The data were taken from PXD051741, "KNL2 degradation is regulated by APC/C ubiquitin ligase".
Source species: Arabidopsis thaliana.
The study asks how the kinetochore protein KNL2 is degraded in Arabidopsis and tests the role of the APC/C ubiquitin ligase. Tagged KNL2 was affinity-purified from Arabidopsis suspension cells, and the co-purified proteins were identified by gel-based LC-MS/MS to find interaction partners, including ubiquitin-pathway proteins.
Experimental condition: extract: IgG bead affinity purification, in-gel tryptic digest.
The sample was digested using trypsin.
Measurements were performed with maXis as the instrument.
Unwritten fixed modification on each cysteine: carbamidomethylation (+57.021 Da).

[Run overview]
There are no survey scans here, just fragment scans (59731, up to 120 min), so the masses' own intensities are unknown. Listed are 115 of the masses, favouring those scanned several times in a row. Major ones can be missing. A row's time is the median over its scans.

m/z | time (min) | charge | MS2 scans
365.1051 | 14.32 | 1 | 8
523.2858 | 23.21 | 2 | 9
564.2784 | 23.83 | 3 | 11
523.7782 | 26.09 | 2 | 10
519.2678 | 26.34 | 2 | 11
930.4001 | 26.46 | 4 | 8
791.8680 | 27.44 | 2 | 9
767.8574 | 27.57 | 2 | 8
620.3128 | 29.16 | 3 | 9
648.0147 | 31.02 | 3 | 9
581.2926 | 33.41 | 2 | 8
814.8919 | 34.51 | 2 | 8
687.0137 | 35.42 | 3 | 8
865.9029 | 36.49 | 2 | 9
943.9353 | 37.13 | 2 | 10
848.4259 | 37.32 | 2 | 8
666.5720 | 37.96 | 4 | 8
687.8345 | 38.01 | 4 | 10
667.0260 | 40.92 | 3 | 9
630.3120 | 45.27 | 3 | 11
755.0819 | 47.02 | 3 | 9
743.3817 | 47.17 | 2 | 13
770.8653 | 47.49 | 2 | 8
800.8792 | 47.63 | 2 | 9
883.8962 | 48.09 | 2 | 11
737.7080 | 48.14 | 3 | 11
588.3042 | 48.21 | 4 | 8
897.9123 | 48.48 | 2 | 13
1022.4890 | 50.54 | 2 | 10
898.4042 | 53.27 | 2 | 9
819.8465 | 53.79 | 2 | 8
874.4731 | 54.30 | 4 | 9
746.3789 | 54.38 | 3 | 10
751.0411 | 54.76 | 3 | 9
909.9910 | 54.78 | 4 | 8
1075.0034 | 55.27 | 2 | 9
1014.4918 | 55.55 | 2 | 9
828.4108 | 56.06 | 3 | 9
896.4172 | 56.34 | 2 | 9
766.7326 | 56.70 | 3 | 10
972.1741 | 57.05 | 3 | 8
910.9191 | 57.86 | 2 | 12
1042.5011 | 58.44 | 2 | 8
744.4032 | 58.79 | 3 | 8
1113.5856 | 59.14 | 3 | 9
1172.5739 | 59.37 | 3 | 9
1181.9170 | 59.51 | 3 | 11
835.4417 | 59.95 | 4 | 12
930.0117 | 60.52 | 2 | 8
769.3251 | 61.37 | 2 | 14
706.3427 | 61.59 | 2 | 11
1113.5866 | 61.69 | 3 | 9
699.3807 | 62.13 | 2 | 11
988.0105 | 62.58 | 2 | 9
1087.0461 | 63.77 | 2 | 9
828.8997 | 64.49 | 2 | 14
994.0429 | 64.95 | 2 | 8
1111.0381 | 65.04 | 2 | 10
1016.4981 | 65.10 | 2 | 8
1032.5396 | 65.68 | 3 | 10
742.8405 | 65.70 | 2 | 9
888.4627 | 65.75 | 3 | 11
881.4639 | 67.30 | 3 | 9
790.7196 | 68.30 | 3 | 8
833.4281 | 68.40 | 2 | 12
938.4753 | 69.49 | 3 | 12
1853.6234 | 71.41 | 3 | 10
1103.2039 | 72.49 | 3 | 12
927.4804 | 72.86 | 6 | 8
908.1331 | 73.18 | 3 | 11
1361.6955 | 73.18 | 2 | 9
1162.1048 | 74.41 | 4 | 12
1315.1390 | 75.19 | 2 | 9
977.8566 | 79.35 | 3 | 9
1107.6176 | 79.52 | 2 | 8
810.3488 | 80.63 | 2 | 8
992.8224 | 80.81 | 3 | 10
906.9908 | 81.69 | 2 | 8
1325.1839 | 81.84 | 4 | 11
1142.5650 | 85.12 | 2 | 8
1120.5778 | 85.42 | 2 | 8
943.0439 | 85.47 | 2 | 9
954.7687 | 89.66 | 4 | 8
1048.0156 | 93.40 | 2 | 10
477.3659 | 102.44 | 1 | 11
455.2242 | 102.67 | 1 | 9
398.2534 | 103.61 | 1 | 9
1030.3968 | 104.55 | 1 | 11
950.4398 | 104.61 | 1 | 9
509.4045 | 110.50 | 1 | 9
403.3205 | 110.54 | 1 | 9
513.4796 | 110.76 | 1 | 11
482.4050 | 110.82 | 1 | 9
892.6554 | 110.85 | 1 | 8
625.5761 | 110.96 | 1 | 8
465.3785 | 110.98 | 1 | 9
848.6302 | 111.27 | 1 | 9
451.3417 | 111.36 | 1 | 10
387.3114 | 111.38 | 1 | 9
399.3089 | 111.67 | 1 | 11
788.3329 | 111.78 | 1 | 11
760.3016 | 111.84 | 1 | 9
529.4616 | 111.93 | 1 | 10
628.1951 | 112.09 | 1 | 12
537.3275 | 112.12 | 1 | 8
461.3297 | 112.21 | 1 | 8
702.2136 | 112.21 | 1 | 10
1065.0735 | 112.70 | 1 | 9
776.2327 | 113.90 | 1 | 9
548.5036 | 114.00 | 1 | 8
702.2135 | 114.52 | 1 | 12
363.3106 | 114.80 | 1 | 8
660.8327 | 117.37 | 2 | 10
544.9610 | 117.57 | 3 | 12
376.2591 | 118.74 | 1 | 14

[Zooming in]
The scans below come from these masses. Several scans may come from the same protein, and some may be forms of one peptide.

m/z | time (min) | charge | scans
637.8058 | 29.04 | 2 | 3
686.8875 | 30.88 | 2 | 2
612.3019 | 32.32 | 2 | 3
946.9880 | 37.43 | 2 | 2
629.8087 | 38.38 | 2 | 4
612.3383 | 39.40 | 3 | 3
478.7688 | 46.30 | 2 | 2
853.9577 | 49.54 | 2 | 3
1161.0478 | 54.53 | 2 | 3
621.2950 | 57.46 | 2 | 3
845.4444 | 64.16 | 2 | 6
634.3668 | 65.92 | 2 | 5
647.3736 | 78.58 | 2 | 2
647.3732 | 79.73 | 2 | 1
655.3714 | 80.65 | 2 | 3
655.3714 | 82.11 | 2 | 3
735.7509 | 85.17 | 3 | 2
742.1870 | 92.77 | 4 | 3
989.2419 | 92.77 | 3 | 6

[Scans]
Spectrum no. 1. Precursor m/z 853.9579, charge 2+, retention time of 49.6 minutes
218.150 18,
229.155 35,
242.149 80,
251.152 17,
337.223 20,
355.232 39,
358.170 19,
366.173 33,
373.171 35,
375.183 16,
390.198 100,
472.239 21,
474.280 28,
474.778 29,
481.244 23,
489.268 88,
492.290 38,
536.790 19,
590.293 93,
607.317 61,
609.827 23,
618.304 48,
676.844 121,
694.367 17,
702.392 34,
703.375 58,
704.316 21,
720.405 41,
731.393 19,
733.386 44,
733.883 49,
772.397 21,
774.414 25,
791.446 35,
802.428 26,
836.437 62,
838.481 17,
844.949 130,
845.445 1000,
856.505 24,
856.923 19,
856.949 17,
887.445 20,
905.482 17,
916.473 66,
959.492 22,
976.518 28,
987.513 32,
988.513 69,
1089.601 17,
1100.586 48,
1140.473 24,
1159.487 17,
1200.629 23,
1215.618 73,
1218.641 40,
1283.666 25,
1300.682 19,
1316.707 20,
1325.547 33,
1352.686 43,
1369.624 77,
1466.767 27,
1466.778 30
Fragment ions:
* 390.198 = y_3 +NEK
* 489.268 = y_4 +V
* 618.304 = y_5 +E
* 731.393 = y_6 +L
* 802.428 = y_7 +A
* 916.473 = y_8 +N
* 987.513 = y_9 +A
* 1100.586 = y_10 +I
* 1215.618 = y_11 +D
* 1352.686 = y_12 +H
* 676.844 = y_12^2+
* 733.386 = y_13^2+ +L
* 242.149 = b_2 +QI
* 355.232 = b_3 +L
* 492.290 = b_4 +H
* 607.317 = b_5 +D
* 720.405 = b_6 +I
* 791.446 = b_7 +A
* 905.482 = b_8 +N
* 976.518 = b_9 +A
* 1089.601 = b_10 +L
* 1218.641 = b_11 +E
* 609.827 = b_11^2+
* 373.171 = y_3-NH3
* 472.239 = y_4-NH3
* 337.223 = b_3-H2O
* 474.280 = b_4-H2O
* 590.293 = b_5-NH3
* 702.392 = b_6-H2O
* 703.375 = b_6-NH3
* 774.414 = b_7-NH3
* 959.492 = b_9-NH3
* 536.790 = b_10-NH3^2+
* 1200.629 = b_11-H2O
* 1300.682 = b_12-NH3
* 772.397 = b_14-NH3^2+
* 844.949 = p-H2O^2+
* 845.445 = p-NH3^2+
* 251.152 = int. LH
* 366.173 = int. LHD
* 733.883 = y_13^2+ isotope
Peptide: QILHDIANALEVNEK
Estimated confidence: 99%

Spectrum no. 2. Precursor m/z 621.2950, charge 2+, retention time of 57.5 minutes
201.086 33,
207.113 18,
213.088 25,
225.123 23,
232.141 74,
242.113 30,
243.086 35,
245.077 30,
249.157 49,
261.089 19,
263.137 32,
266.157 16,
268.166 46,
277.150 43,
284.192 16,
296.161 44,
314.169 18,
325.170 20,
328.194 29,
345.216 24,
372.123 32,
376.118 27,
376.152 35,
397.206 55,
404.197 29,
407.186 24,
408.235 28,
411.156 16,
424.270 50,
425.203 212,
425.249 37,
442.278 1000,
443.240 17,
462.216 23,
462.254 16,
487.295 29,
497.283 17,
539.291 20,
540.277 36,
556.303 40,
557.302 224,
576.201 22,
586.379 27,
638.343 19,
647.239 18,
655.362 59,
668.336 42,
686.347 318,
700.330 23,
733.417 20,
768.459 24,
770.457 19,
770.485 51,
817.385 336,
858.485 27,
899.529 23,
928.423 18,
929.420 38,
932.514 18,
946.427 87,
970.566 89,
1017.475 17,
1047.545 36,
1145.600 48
Fragment ions:
* 232.141 = y_2 +GR
* 442.278 = y_4 +PI
* 557.302 = y_5 +D
* 686.347 = y_6 +E
* 817.385 = y_7 +M
* 946.427 = y_8 +E
* 1017.475 = y_9 +A
* 225.123 = b_2 +(pyro)-QL
* 296.161 = b_3 +A
* 425.203 = b_4 +E
* 328.194 = y_3-NH3
* 424.270 = y_4-H2O
* 425.249 = y_4-NH3
* 539.291 = y_5-H2O
* 540.277 = y_5-NH3
* 668.336 = y_6-H2O
* 928.423 = y_8-H2O
* 207.113 = b_2-H2O
* 268.166 = a_3
* 397.206 = a_4
* 201.086 = int. AE
* 213.088 = int. DP
* 245.077 = int. ED
* 261.089 = int. EM
* 314.169 = int. LAE
* 376.118 = int. MED
Peptide: (pyro)-QLAEMEDPIGR
Estimated confidence: 99%

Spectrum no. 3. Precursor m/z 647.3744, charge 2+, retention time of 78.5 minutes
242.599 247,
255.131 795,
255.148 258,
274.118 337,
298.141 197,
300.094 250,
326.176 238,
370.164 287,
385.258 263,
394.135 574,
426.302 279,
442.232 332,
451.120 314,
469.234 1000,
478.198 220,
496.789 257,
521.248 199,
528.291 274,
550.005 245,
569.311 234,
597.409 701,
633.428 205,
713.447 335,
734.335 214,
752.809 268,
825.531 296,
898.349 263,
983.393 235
Fragment ions:
* 385.258 = y_3 +IPR
* 597.409 = y_5 +LV
* 825.531 = y_7 +ID
* 255.131 = b_2 +(+26)-LD
* 370.164 = b_3 +D
* 469.234 = b_4 +V
* 255.148 = y_2-NH3
* 569.311 = y_10-NH3^2+
Peptide: (+26)-LDDVIDLVIPR
Estimated confidence: 85%

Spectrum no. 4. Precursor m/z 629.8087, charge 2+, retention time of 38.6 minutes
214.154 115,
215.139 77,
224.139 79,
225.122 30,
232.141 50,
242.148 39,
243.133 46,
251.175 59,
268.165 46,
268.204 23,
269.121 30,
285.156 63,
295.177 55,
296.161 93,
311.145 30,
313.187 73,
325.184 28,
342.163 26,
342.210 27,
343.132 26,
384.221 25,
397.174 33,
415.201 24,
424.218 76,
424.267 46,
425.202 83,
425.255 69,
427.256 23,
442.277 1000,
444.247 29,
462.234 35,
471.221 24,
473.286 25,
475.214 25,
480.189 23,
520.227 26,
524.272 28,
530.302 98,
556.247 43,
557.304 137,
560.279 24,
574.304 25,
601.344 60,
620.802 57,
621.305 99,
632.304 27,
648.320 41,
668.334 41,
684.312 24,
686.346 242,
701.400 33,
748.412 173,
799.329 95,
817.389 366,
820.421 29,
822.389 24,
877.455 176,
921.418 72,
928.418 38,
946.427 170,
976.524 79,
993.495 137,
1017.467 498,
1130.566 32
Compared with scan 2, this peptide measures about 17.03 Da heavier. Shared peaks include that scan's y_2, y_4, y_5, y_6, y_7, y_8 and y_9. Moved by the same mass: scan 2's b_2 to 242.148, b_3 to 313.187.
Fragment ions:
* 232.141 = y_2 +GR
* 442.277 = y_4 +PI
* 557.304 = y_5 +D
* 686.346 = y_6 +E
* 817.389 = y_7 +M
* 946.427 = y_8 +E
* 1017.467 = y_9 +A
* 242.148 = b_2 +QL
* 313.187 = b_3 +A
* 424.267 = y_4-H2O
* 425.255 = y_4-NH3
* 668.334 = y_6-H2O
* 928.418 = y_8-H2O
* 224.139 = b_2-H2O
* 225.122 = b_2-NH3
* 295.177 = b_3-H2O
* 296.161 = b_3-NH3
* 424.218 = b_4-H2O
* 425.202 = b_4-NH3
* 556.247 = b_5-NH3
* 799.329 = b_7-H2O
* 214.154 = a_2
* 620.802 = p-H2O^2+
* 268.165 = int. PIG
Peptide: QLAEMEDPIGR
Estimated confidence: 99%

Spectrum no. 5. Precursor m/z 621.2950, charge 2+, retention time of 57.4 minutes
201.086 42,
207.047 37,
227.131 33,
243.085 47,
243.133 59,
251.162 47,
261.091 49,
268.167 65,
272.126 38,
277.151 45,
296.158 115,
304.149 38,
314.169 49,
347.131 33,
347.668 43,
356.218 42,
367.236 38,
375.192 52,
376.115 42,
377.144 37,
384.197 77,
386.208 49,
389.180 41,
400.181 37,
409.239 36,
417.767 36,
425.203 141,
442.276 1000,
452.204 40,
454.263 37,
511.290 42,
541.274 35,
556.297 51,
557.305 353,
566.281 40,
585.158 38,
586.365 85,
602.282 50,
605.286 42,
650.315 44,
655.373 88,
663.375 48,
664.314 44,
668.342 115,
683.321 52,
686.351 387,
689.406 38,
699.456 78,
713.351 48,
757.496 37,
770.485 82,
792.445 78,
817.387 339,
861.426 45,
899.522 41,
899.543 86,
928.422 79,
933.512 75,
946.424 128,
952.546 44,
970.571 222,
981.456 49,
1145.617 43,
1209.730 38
The same precursor as scan 2 and at about the same time. The peaks in common include that scan's b_3, b_4, y_4, y_5, y_6, y_7 and y_8.
Fragment ions:
* 442.276 = y_4
* 557.305 = y_5 +D
* 686.351 = y_6 +E
* 817.387 = y_7 +M
* 946.424 = y_8 +E
* 296.158 = b_3 +(pyro)-QLA
* 425.203 = b_4 +E
* 668.342 = y_6-H2O
* 928.422 = y_8-H2O
* 268.167 = a_3
* 201.086 = int. AE
* 261.091 = int. EM
* 314.169 = int. LAE
* 376.115 = int. MED
Peptide: (pyro)-QLAEMEDPIGR
Estimated confidence: 99%

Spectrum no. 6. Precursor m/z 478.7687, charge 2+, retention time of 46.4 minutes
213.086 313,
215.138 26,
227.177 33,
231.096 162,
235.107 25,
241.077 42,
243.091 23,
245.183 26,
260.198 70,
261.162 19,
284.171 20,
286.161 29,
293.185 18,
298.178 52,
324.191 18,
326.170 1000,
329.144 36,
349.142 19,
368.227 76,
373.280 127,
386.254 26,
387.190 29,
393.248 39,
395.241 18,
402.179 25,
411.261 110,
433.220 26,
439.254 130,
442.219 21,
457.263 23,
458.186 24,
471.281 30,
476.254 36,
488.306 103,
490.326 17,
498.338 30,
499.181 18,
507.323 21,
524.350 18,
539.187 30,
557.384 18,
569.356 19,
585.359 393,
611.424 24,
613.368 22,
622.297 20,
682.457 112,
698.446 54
Fragment ions:
* 260.198 = y_2 +LK
* 373.280 = y_3 +L
* 488.306 = y_4 +D
* 585.359 = y_5 +P
* 293.185 = y_5^2+
* 698.446 = y_6 +I
* 471.281 = y_4-NH3
* 241.077 = b_2-H2O
* 231.096 = a_2
* 326.170 = int. IPD
* 439.254 = int. IPDL
Peptide: EEIPDLLK
Estimated confidence: 99%

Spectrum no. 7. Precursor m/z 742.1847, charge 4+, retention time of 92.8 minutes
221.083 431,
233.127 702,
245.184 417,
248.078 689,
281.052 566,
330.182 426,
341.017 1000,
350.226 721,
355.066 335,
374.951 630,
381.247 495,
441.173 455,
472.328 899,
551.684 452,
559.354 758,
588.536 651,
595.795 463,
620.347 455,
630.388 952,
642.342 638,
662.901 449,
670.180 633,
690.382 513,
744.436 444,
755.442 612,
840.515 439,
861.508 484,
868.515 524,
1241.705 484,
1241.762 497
Fragment ions:
* 472.328 = y_4
* 559.354 = y_5 +S
* 630.388 = y_6 +A
* 642.342 = b_7
* 755.442 = b_8 +L
* 868.515 = b_9 +L
* 840.515 = a_9
Peptide: TSSPLGVLLIVFESRPDALVQIASLAIR
Estimated confidence: 30%
Could also be: TSSPIGVLLIVFESRPDALVQIASLAIR - 30%
The sequence fits with Ile and with Leu.

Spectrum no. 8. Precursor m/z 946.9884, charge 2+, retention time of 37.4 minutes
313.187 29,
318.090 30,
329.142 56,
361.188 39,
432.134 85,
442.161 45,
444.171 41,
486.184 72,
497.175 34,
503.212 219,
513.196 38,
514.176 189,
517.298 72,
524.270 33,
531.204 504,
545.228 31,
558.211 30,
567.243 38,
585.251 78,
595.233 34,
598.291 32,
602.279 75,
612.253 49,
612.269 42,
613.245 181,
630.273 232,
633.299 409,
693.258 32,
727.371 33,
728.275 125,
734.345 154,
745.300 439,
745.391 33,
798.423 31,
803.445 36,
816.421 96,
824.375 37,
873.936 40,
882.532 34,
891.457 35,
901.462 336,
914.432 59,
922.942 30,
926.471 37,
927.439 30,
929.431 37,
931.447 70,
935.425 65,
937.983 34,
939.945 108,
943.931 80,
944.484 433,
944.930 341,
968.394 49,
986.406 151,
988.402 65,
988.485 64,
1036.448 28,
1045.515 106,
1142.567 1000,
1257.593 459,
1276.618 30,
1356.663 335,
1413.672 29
Fragment ions:
* 524.270 = y_4
* 1276.618 = y_11
* 1413.672 = y_12 +H
* 803.445 = b_8
* 816.421 = b_15^2+
* 873.936 = b_16^2+ +D
* 937.983 = p-H2O^2+
Peptide: IPVLGHADGICHVYVDK
Estimated confidence: 90%

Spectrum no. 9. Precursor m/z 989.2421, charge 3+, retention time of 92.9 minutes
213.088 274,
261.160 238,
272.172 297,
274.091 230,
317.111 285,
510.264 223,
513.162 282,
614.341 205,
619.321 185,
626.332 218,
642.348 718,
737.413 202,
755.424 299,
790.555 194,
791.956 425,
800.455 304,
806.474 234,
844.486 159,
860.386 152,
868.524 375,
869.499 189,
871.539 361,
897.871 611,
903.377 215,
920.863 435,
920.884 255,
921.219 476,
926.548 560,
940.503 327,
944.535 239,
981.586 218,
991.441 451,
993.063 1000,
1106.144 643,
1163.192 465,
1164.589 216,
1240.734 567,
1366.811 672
Fragment ions:
* 871.539 = y_8
* 1366.811 = y_13
* 993.063 = y_18^2+
* 1106.144 = y_20^2+ +LI
* 1240.734 = y_23^2+ +GVL
* 926.548 = y_26^3+ +SPL
* 642.348 = b_7
* 755.424 = b_8 +L
* 868.524 = b_9 +L
* 981.586 = b_10 +I
* 800.455 = b_15^2+
* 737.413 = b_8-H2O
* 791.956 = b_15-NH3^2+
* 213.088 = int. PD
Peptide: TSSPLGVLLIVFESRPDALVQIASLAIR
Estimated confidence: 45%
Could also be: TSSPIGVLLIVFESRPDALVQIASLAIR - 45%
The sequence fits with Ile and with Leu.

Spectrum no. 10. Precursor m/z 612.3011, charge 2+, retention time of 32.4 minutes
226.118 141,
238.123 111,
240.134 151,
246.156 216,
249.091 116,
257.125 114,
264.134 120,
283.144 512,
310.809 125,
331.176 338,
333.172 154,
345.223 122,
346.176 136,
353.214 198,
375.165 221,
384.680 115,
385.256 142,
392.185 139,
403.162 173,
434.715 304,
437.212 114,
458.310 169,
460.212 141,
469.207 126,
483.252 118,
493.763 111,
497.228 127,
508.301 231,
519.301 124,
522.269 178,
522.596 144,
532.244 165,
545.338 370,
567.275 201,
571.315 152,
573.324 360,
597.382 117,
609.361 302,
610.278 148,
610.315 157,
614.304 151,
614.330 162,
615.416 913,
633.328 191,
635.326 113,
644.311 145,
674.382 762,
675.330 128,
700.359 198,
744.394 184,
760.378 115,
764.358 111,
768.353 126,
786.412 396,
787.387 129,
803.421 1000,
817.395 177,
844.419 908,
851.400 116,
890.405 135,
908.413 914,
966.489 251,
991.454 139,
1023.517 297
Fragment ions:
* 246.156 = y_2 +AR
* 345.223 = y_3 +V
* 458.310 = y_4 +L
* 545.338 = y_5 +S
* 674.382 = y_6 +E
* 803.421 = y_7 +E
* 966.489 = y_8 +Y
* 1023.517 = y_9 +G
* 786.412 = y_7-NH3
* 403.162 = b_4-H2O
Peptide: EAGYEESLVAR
Estimated confidence: 99%

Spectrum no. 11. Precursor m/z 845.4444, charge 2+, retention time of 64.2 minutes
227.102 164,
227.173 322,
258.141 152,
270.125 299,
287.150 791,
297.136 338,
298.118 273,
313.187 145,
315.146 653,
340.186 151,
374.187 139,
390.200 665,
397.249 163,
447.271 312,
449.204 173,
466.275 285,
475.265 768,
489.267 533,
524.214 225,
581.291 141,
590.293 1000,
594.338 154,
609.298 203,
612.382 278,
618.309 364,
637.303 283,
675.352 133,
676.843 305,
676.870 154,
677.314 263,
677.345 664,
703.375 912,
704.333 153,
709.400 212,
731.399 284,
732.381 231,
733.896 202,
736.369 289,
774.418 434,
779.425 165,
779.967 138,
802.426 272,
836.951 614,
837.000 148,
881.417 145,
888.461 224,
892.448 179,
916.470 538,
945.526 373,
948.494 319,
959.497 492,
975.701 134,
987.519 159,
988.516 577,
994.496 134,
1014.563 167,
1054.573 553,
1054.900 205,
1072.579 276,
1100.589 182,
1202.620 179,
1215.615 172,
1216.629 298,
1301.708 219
Relative to scan 1, this peptide measures about 17.03 Da lighter. The peaks in common include that scan's y_5, y_6, y_7, y_8, y_9, y_10, y_11 and y_12^2+. Moved by the same mass: that scan's b_4 to 475.265, b_5 to 590.293, b_6 to 703.375, b_7 to 774.418, b_8 to 888.461.
Fragment ions:
* 390.200 = y_3 +NEK
* 489.267 = y_4 +V
* 618.309 = y_5 +E
* 731.399 = y_6 +L
* 802.426 = y_7 +A
* 916.470 = y_8 +N
* 987.519 = y_9 +A
* 1100.589 = y_10 +I
* 1215.615 = y_11 +D
* 676.843 = y_12^2+ +H
* 475.265 = b_4
* 590.293 = b_5 +D
* 703.375 = b_6 +I
* 774.418 = b_7 +A
* 888.461 = b_8 +N
* 959.497 = b_9 +A
* 1072.579 = b_10 +L
* 258.141 = y_2-H2O
* 1054.573 = b_10-H2O
* 447.271 = a_4
* 227.173 = int. IL
Peptide: (pyro)-QILHDIANALEVNEK
Estimated confidence: 99%

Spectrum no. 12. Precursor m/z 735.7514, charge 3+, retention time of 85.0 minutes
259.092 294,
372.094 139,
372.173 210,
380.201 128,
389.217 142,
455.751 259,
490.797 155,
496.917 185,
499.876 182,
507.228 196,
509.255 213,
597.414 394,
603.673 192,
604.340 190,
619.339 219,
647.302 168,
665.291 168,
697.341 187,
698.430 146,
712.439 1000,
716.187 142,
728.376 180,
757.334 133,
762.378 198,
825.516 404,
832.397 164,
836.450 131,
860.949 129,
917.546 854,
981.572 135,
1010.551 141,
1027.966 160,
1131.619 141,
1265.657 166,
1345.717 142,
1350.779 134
Fragment ions:
* 597.414 = y_5
* 712.439 = y_6 +D
* 825.516 = y_7 +I
* 917.546 = y_16^2+
* 259.092 = b_2 +EE
* 372.173 = b_3 +I
* 697.341 = b_6 +PDL
Peptide: EEIPDLLKLDDVIDLVIPR
Estimated confidence: 90%

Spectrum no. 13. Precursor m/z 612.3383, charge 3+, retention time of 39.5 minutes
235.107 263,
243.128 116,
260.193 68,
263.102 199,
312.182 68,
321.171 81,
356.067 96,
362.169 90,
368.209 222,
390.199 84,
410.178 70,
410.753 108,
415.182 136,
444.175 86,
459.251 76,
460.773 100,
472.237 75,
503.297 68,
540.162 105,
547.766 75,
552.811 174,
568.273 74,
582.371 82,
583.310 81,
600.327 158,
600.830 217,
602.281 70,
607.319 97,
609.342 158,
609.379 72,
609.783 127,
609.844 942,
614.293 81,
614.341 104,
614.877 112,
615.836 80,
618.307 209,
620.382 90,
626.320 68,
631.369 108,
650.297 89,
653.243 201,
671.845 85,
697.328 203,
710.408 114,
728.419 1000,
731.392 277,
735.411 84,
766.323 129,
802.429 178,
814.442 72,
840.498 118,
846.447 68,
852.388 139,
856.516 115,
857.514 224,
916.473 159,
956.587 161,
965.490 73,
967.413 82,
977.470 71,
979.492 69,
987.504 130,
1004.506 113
Relative to scan 1, the neutral mass is about 128.09 Da heavier. Shared peaks include that scan's y_3, y_5, y_6, y_7, y_8 and y_9. Shifted by that mass: scan 1's b_4 to 620.382 (b_5 here), b_5 to 735.411 (b_6 here).
Fragment ions:
* 390.199 = y_3 +NEK
* 618.307 = y_5 +EV
* 731.392 = y_6 +L
* 802.429 = y_7 +A
* 916.473 = y_8 +N
* 987.504 = y_9 +A
* 620.382 = b_5
* 735.411 = b_6 +D
* 368.209 = b_6^2+
* 552.811 = b_10^2+
* 609.342 = b_11^2+ +L
* 472.237 = y_4-NH3
* 600.830 = b_11-NH3^2+
Peptide: KQILHDIANALEVNEK
Estimated confidence: 99%

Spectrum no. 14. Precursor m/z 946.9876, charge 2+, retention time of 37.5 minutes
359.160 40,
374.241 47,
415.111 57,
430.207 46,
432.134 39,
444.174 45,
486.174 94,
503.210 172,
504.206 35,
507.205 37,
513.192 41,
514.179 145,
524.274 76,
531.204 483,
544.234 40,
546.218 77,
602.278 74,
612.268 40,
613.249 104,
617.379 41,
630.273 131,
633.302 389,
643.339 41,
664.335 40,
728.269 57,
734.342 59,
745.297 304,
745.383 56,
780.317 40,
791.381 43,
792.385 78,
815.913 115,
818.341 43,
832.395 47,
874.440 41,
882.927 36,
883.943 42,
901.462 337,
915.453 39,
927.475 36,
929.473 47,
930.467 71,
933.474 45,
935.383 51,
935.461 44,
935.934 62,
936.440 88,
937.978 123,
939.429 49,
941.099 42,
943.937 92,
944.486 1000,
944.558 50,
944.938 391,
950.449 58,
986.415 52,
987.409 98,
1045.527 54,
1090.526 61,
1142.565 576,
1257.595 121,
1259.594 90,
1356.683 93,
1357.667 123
Fragment ions:
* 524.274 = y_4
* 1090.526 = y_9
* 792.385 = y_14^2+
* 617.379 = b_6
* 1259.594 = y_11-NH3
* 937.978 = p-H2O^2+
Peptide: IPVLGHADGICHVYVDK
Estimated confidence: 90%

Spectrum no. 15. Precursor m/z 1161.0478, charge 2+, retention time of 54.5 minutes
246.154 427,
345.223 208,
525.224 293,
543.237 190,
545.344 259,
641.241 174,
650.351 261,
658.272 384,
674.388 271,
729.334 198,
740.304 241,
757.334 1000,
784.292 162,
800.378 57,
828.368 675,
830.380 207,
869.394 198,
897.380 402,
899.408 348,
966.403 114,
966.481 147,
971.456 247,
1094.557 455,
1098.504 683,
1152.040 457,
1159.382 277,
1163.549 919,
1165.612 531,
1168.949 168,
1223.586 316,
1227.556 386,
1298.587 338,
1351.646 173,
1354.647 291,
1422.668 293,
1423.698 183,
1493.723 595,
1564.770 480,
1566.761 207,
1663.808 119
Against scan 10, this peptide measures about 1097.49 Da heavier. Shared peaks include scan 10's y_2, y_3, y_5, y_6 and y_8.
Fragment ions:
* 246.154 = y_2 +AR
* 345.223 = y_3 +V
* 545.344 = y_5 +SL
* 674.388 = y_6 +E
* 966.481 = y_8 +YE
* 1094.557 = y_10 +AG
* 1223.586 = y_11 +E
* 1351.646 = y_12 +Q
* 1422.668 = y_13 +A
* 1493.723 = y_14 +A
* 1564.770 = y_15 +A
* 1663.808 = y_16 +V
* 543.237 = b_5
* 658.272 = b_6 +D
* 757.334 = b_7 +V
* 828.368 = b_8 +A
* 899.408 = b_9 +A
* 1098.504 = b_11 +AQ
* 1227.556 = b_12 +E
* 1298.587 = b_13 +A
* 525.224 = b_5-H2O
* 641.241 = b_6-NH3
* 740.304 = b_7-NH3
* 800.378 = a_8
* 1152.040 = p-H2O^2+
Peptide: AENDLDVAAAQEAGYEESLVAR
Estimated confidence: 99%

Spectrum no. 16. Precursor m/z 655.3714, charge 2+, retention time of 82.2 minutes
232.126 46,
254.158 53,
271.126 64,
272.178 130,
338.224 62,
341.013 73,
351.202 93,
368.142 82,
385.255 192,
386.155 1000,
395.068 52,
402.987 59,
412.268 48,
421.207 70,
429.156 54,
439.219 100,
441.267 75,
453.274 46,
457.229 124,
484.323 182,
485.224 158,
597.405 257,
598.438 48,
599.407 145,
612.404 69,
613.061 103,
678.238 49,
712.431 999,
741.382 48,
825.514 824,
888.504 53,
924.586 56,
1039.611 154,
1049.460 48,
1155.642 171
Compared with scan 3, this peptide measures about 15.99 Da heavier. The peaks in common include that scan's y_3, y_5 and y_7. Shifted by that mass: that scan's b_2 to 271.126, b_3 to 386.155, b_4 to 485.224.
Fragment ions:
* 385.255 = y_3 +IPR
* 484.323 = y_4 +V
* 597.405 = y_5 +L
* 712.431 = y_6 +D
* 825.514 = y_7 +I
* 924.586 = y_8 +V
* 1039.611 = y_9 +D
* 271.126 = b_2 +(ac)-LD
* 386.155 = b_3 +D
* 485.224 = b_4 +V
* 254.158 = y_2-H2O
* 368.142 = b_3-H2O
* 457.229 = a_4
* 441.267 = int. VIDL
Peptide: (ac)-LDDVIDLVIPR
Estimated confidence: 85%

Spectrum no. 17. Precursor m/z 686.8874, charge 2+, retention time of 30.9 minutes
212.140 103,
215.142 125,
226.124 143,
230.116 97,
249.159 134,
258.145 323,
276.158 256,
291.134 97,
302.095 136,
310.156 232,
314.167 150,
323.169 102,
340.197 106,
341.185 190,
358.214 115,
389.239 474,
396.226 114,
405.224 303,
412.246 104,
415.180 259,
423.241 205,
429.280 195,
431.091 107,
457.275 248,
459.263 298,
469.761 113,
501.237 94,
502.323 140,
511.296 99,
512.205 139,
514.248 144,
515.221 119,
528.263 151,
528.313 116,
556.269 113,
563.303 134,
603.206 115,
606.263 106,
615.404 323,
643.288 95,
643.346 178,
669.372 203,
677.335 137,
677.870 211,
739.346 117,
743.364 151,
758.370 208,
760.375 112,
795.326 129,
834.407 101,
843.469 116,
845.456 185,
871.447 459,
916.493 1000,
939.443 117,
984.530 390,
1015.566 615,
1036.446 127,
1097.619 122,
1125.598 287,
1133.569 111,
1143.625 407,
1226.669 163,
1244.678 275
Fragment ions:
* 276.158 = y_2 +EK
* 389.239 = y_3 +L
* 502.323 = y_4 +I
* 615.404 = y_5 +L
* 845.456 = y_7 +DD
* 423.241 = y_7^2+
* 916.493 = y_8 +A
* 1015.566 = y_9 +V
* 1143.625 = y_10 +Q
* 1244.678 = y_11 +T
* 358.214 = b_3 +KTQ
* 457.275 = b_4 +V
* 528.313 = b_5 +A
* 643.346 = b_6 +D
* 758.370 = b_7 +D
* 871.447 = b_8 +L
* 984.530 = b_9 +I
* 1097.619 = b_10 +L
* 1226.669 = b_11 +E
* 258.145 = y_2-H2O
* 1125.598 = y_10-H2O
* 563.303 = y_10-H2O^2+
* 212.140 = b_2-H2O
* 340.197 = b_3-H2O
* 341.185 = b_3-NH3
* 511.296 = b_5-NH3
* 429.280 = a_4
* 677.870 = p-H2O^2+
* 302.095 = int. ADD
* 415.180 = int. ADDL
Peptide: KTQVADDLILEK
Estimated confidence: 99%

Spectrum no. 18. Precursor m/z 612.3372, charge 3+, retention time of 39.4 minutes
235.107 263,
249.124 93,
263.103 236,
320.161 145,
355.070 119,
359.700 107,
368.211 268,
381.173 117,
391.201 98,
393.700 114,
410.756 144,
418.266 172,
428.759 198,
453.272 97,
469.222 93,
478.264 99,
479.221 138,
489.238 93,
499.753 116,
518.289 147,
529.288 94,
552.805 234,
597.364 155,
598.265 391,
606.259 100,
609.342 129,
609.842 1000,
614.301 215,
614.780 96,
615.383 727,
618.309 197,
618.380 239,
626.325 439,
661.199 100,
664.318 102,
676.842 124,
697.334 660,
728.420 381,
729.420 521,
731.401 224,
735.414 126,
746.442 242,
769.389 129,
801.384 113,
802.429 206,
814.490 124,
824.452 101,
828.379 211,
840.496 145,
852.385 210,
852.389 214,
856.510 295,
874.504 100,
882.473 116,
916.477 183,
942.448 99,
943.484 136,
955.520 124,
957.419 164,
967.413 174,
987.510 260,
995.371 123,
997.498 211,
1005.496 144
Same precursor as scan 13 and at about the same time. Shared peaks include scan 13's b_6, b_6^2+, b_10^2+, y_5, y_6, y_7, y_8 and y_9.
Fragment ions:
* 618.309 = y_5
* 731.401 = y_6 +L
* 802.429 = y_7 +A
* 916.477 = y_8 +N
* 987.510 = y_9 +A
* 676.842 = y_12^2+ +HDI
* 735.414 = b_6
* 368.211 = b_6^2+
* 552.805 = b_10^2+
* 359.700 = b_6-NH3^2+
Peptide: KQILHDIANALEVNEK
Estimated confidence: 90%

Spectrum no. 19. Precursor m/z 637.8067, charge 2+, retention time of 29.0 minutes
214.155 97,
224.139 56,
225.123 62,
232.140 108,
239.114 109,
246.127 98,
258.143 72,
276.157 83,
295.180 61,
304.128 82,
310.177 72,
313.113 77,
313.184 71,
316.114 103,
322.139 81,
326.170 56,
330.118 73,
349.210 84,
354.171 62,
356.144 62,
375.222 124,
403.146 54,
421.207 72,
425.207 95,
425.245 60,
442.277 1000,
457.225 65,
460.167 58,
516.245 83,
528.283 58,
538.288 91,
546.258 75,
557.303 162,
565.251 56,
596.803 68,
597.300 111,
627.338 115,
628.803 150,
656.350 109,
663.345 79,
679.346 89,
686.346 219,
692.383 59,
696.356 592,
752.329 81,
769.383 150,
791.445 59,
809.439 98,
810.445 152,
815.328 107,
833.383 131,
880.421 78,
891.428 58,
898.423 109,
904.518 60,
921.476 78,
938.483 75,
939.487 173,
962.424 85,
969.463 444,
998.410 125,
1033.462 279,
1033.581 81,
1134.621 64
Against scan 4, the neutral mass is about 16.00 Da heavier. Shared peaks include that scan's b_3, y_2, y_4, y_5 and y_6. Moved by the same mass: scan 4's y_7 to 833.383, y_8 to 962.424, y_9 to 1033.462.
Fragment ions:
* 232.140 = y_2 +GR
* 442.277 = y_4 +PI
* 557.303 = y_5 +D
* 686.346 = y_6 +E
* 833.383 = y_7 +M(ox)
* 962.424 = y_8 +E
* 1033.462 = y_9 +A
* 313.184 = b_3 +QLA
* 769.383 = y_7-CH4SO
* 898.423 = y_8-CH4SO
* 969.463 = y_9-CH4SO
* 224.139 = b_2-H2O
* 225.123 = b_2-NH3
* 295.180 = b_3-H2O
* 425.207 = b_4-NH3
* 815.328 = b_7-H2O
* 214.155 = a_2
* 628.803 = p-H2O^2+
* 326.170 = int. DPI
Peptide: QLAEM(ox)EDPIGR
Estimated confidence: 99%
Likely co-fragmented peptide: HTELVTELTTK [z=2] - b_2 239.114, y_3 349.210, y_6 692.383, y_7 791.445, y_9 1033.581, y_10 1134.621

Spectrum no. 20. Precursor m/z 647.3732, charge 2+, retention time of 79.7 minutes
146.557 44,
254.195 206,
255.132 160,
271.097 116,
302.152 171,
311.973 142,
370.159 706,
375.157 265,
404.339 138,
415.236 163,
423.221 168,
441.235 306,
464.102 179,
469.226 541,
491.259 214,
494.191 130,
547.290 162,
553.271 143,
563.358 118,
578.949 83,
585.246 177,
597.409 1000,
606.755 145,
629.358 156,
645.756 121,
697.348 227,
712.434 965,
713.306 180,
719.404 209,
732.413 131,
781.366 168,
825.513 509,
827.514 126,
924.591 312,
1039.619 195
Same precursor as scan 3. Recurring here: that scan's b_2, b_3, b_4, y_5 and y_7.
Fragment ions:
* 597.409 = y_5
* 712.434 = y_6 +D
* 825.513 = y_7 +I
* 924.591 = y_8 +V
* 1039.619 = y_9 +D
* 255.132 = b_2 +(+26)-LD
* 370.159 = b_3 +D
* 469.226 = b_4 +V
* 697.348 = b_6 +ID
* 441.235 = a_4
Peptide: (+26)-LDDVIDLVIPR
Estimated confidence: 90%

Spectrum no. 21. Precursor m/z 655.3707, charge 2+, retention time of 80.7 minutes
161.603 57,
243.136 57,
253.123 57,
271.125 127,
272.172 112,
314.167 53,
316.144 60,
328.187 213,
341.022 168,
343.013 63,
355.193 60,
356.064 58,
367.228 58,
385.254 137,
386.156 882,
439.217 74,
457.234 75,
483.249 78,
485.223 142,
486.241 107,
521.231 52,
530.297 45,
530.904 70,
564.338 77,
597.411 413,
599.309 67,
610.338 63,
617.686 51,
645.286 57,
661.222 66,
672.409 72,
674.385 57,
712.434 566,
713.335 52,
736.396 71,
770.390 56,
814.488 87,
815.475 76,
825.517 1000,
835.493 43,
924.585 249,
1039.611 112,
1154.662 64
Same precursor as scan 16. Shared peaks include scan 16's b_3, b_4, y_3, y_5, y_6, y_7, y_8 and y_9.
Fragment ions:
* 272.172 = y_2 +PR
* 385.254 = y_3 +I
* 597.411 = y_5 +LV
* 712.434 = y_6 +D
* 825.517 = y_7 +I
* 924.585 = y_8 +V
* 1039.611 = y_9 +D
* 271.125 = b_2 +(ac)-LD
* 386.156 = b_3 +D
* 485.223 = b_4 +V
* 713.335 = b_6 +ID
* 243.136 = a_2
* 328.187 = int. DVI
Peptide: (ac)-LDDVIDLVIPR
Estimated confidence: 90%

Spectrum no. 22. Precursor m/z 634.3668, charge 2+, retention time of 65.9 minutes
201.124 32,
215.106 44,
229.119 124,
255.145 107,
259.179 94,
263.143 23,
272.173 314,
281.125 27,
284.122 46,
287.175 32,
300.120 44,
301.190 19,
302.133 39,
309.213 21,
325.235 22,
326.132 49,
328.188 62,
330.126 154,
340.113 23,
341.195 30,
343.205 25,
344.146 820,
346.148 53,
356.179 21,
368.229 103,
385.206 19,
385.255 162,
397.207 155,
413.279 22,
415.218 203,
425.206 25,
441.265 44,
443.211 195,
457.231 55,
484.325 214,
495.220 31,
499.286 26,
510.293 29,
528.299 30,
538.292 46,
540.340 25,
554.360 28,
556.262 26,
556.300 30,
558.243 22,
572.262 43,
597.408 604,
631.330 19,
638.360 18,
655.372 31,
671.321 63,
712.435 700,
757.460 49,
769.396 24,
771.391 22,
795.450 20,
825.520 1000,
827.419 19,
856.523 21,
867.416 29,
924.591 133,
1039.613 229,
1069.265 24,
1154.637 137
Relative to scan 20, the neutral mass is about 26.01 Da lighter. Shared peaks include that scan's y_5, y_6, y_7, y_8 and y_9. Moved by the same mass: that scan's b_2 to 229.119, b_3 to 344.146, b_4 to 443.211, b_6 to 671.321.
Fragment ions:
* 272.173 = y_2 +PR
* 385.255 = y_3 +I
* 484.325 = y_4 +V
* 597.408 = y_5 +L
* 712.435 = y_6 +D
* 825.520 = y_7 +I
* 924.591 = y_8 +V
* 1039.613 = y_9 +D
* 1154.637 = y_10 +D
* 229.119 = b_2 +LD
* 344.146 = b_3 +D
* 443.211 = b_4 +V
* 556.300 = b_5 +I
* 671.321 = b_6 +D
* 255.145 = y_2-NH3
* 368.229 = y_3-NH3
* 326.132 = b_3-H2O
* 425.206 = b_4-H2O
* 538.292 = b_5-H2O
* 201.124 = a_2
* 415.218 = a_4
* 528.299 = a_5
* 328.188 = int. DVI
Peptide: LDDVIDLVIPR
Estimated confidence: 99%

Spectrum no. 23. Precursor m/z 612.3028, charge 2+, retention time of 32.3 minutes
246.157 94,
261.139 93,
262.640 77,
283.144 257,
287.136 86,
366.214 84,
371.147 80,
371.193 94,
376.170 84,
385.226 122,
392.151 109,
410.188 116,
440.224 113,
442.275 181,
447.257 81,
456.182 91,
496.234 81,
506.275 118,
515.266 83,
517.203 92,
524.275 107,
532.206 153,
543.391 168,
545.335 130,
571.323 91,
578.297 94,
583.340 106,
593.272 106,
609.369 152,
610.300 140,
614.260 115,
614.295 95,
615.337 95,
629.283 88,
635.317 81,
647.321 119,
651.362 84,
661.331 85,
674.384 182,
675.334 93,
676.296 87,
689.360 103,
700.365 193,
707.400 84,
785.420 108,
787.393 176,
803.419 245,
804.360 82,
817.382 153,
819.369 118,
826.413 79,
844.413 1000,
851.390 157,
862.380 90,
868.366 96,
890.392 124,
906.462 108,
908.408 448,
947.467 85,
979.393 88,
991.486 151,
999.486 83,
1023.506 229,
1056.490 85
The same precursor as scan 10 and at about the same time. Shared peaks include scan 10's y_2, y_5, y_6, y_7 and y_9.
Fragment ions:
* 246.157 = y_2 +AR
* 545.335 = y_5 +SLV
* 674.384 = y_6 +E
* 803.419 = y_7 +E
* 1023.506 = y_9 +GY
* 785.420 = y_7-H2O
* 532.206 = b_5-H2O
Peptide: EAGYEESLVAR
Estimated confidence: 80%

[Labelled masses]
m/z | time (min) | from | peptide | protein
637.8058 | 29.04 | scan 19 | QLAEM(ox)EDPIGR | P5CSB
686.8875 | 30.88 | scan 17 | KTQVADDLILEK | P5CSB
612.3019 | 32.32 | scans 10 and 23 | EAGYEESLVAR | P5CSB
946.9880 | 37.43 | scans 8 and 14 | IPVLGHADGICHVYVDK | P5CSB (or a close relative)
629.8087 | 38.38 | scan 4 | QLAEMEDPIGR | P5CSB
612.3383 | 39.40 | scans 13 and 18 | KQILHDIANALEVNEK | P5CSB
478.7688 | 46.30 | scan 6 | EEIPDLLK | P5CSB (or a close relative)
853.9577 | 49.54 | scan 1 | QILHDIANALEVNEK | P5CSB
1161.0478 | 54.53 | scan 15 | AENDLDVAAAQEAGYEESLVAR | P5CSB
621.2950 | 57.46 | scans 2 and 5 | (pyro)-QLAEMEDPIGR | P5CSB
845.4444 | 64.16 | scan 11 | (pyro)-QILHDIANALEVNEK | P5CSB
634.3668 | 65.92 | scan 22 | LDDVIDLVIPR | P5CSB (or a close relative)
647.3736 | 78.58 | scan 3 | (+26)-LDDVIDLVIPR | P5CSB (or a close relative)
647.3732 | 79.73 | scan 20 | (+26)-LDDVIDLVIPR | P5CSB (or a close relative)
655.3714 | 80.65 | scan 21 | (ac)-LDDVIDLVIPR | P5CSB (or a close relative)
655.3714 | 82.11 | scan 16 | (ac)-LDDVIDLVIPR | P5CSB (or a close relative)
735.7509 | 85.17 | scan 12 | EEIPDLLKLDDVIDLVIPR | P5CSB (or a close relative)
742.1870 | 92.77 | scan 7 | TSSPLGVLLIVFESRPDALVQIASLAIR (only a guess) | P5CSB (or a close relative), if the peptide is right
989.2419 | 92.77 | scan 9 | TSSPLGVLLIVFESRPDALVQIASLAIR (I or L uncertain) | P5CSB (or a close relative)

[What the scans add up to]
- Scans 1, 2, 3, 4, 5, 6, 8, 9, 10, 11, 12, 13, 14, 15, 16, 17, 18, 19, 20, 21 and 22: 11 peptides of Delta-1-pyrroline-5-carboxylate synthase B (P5CSB, P54888). These scans cover residues 318-333, 337-358, 375-385, 389-428, 472-490 and 505-521 of its 726 residues. 5 of the peptides could also come from a close relative. Scans 7 and 23 may belong here too.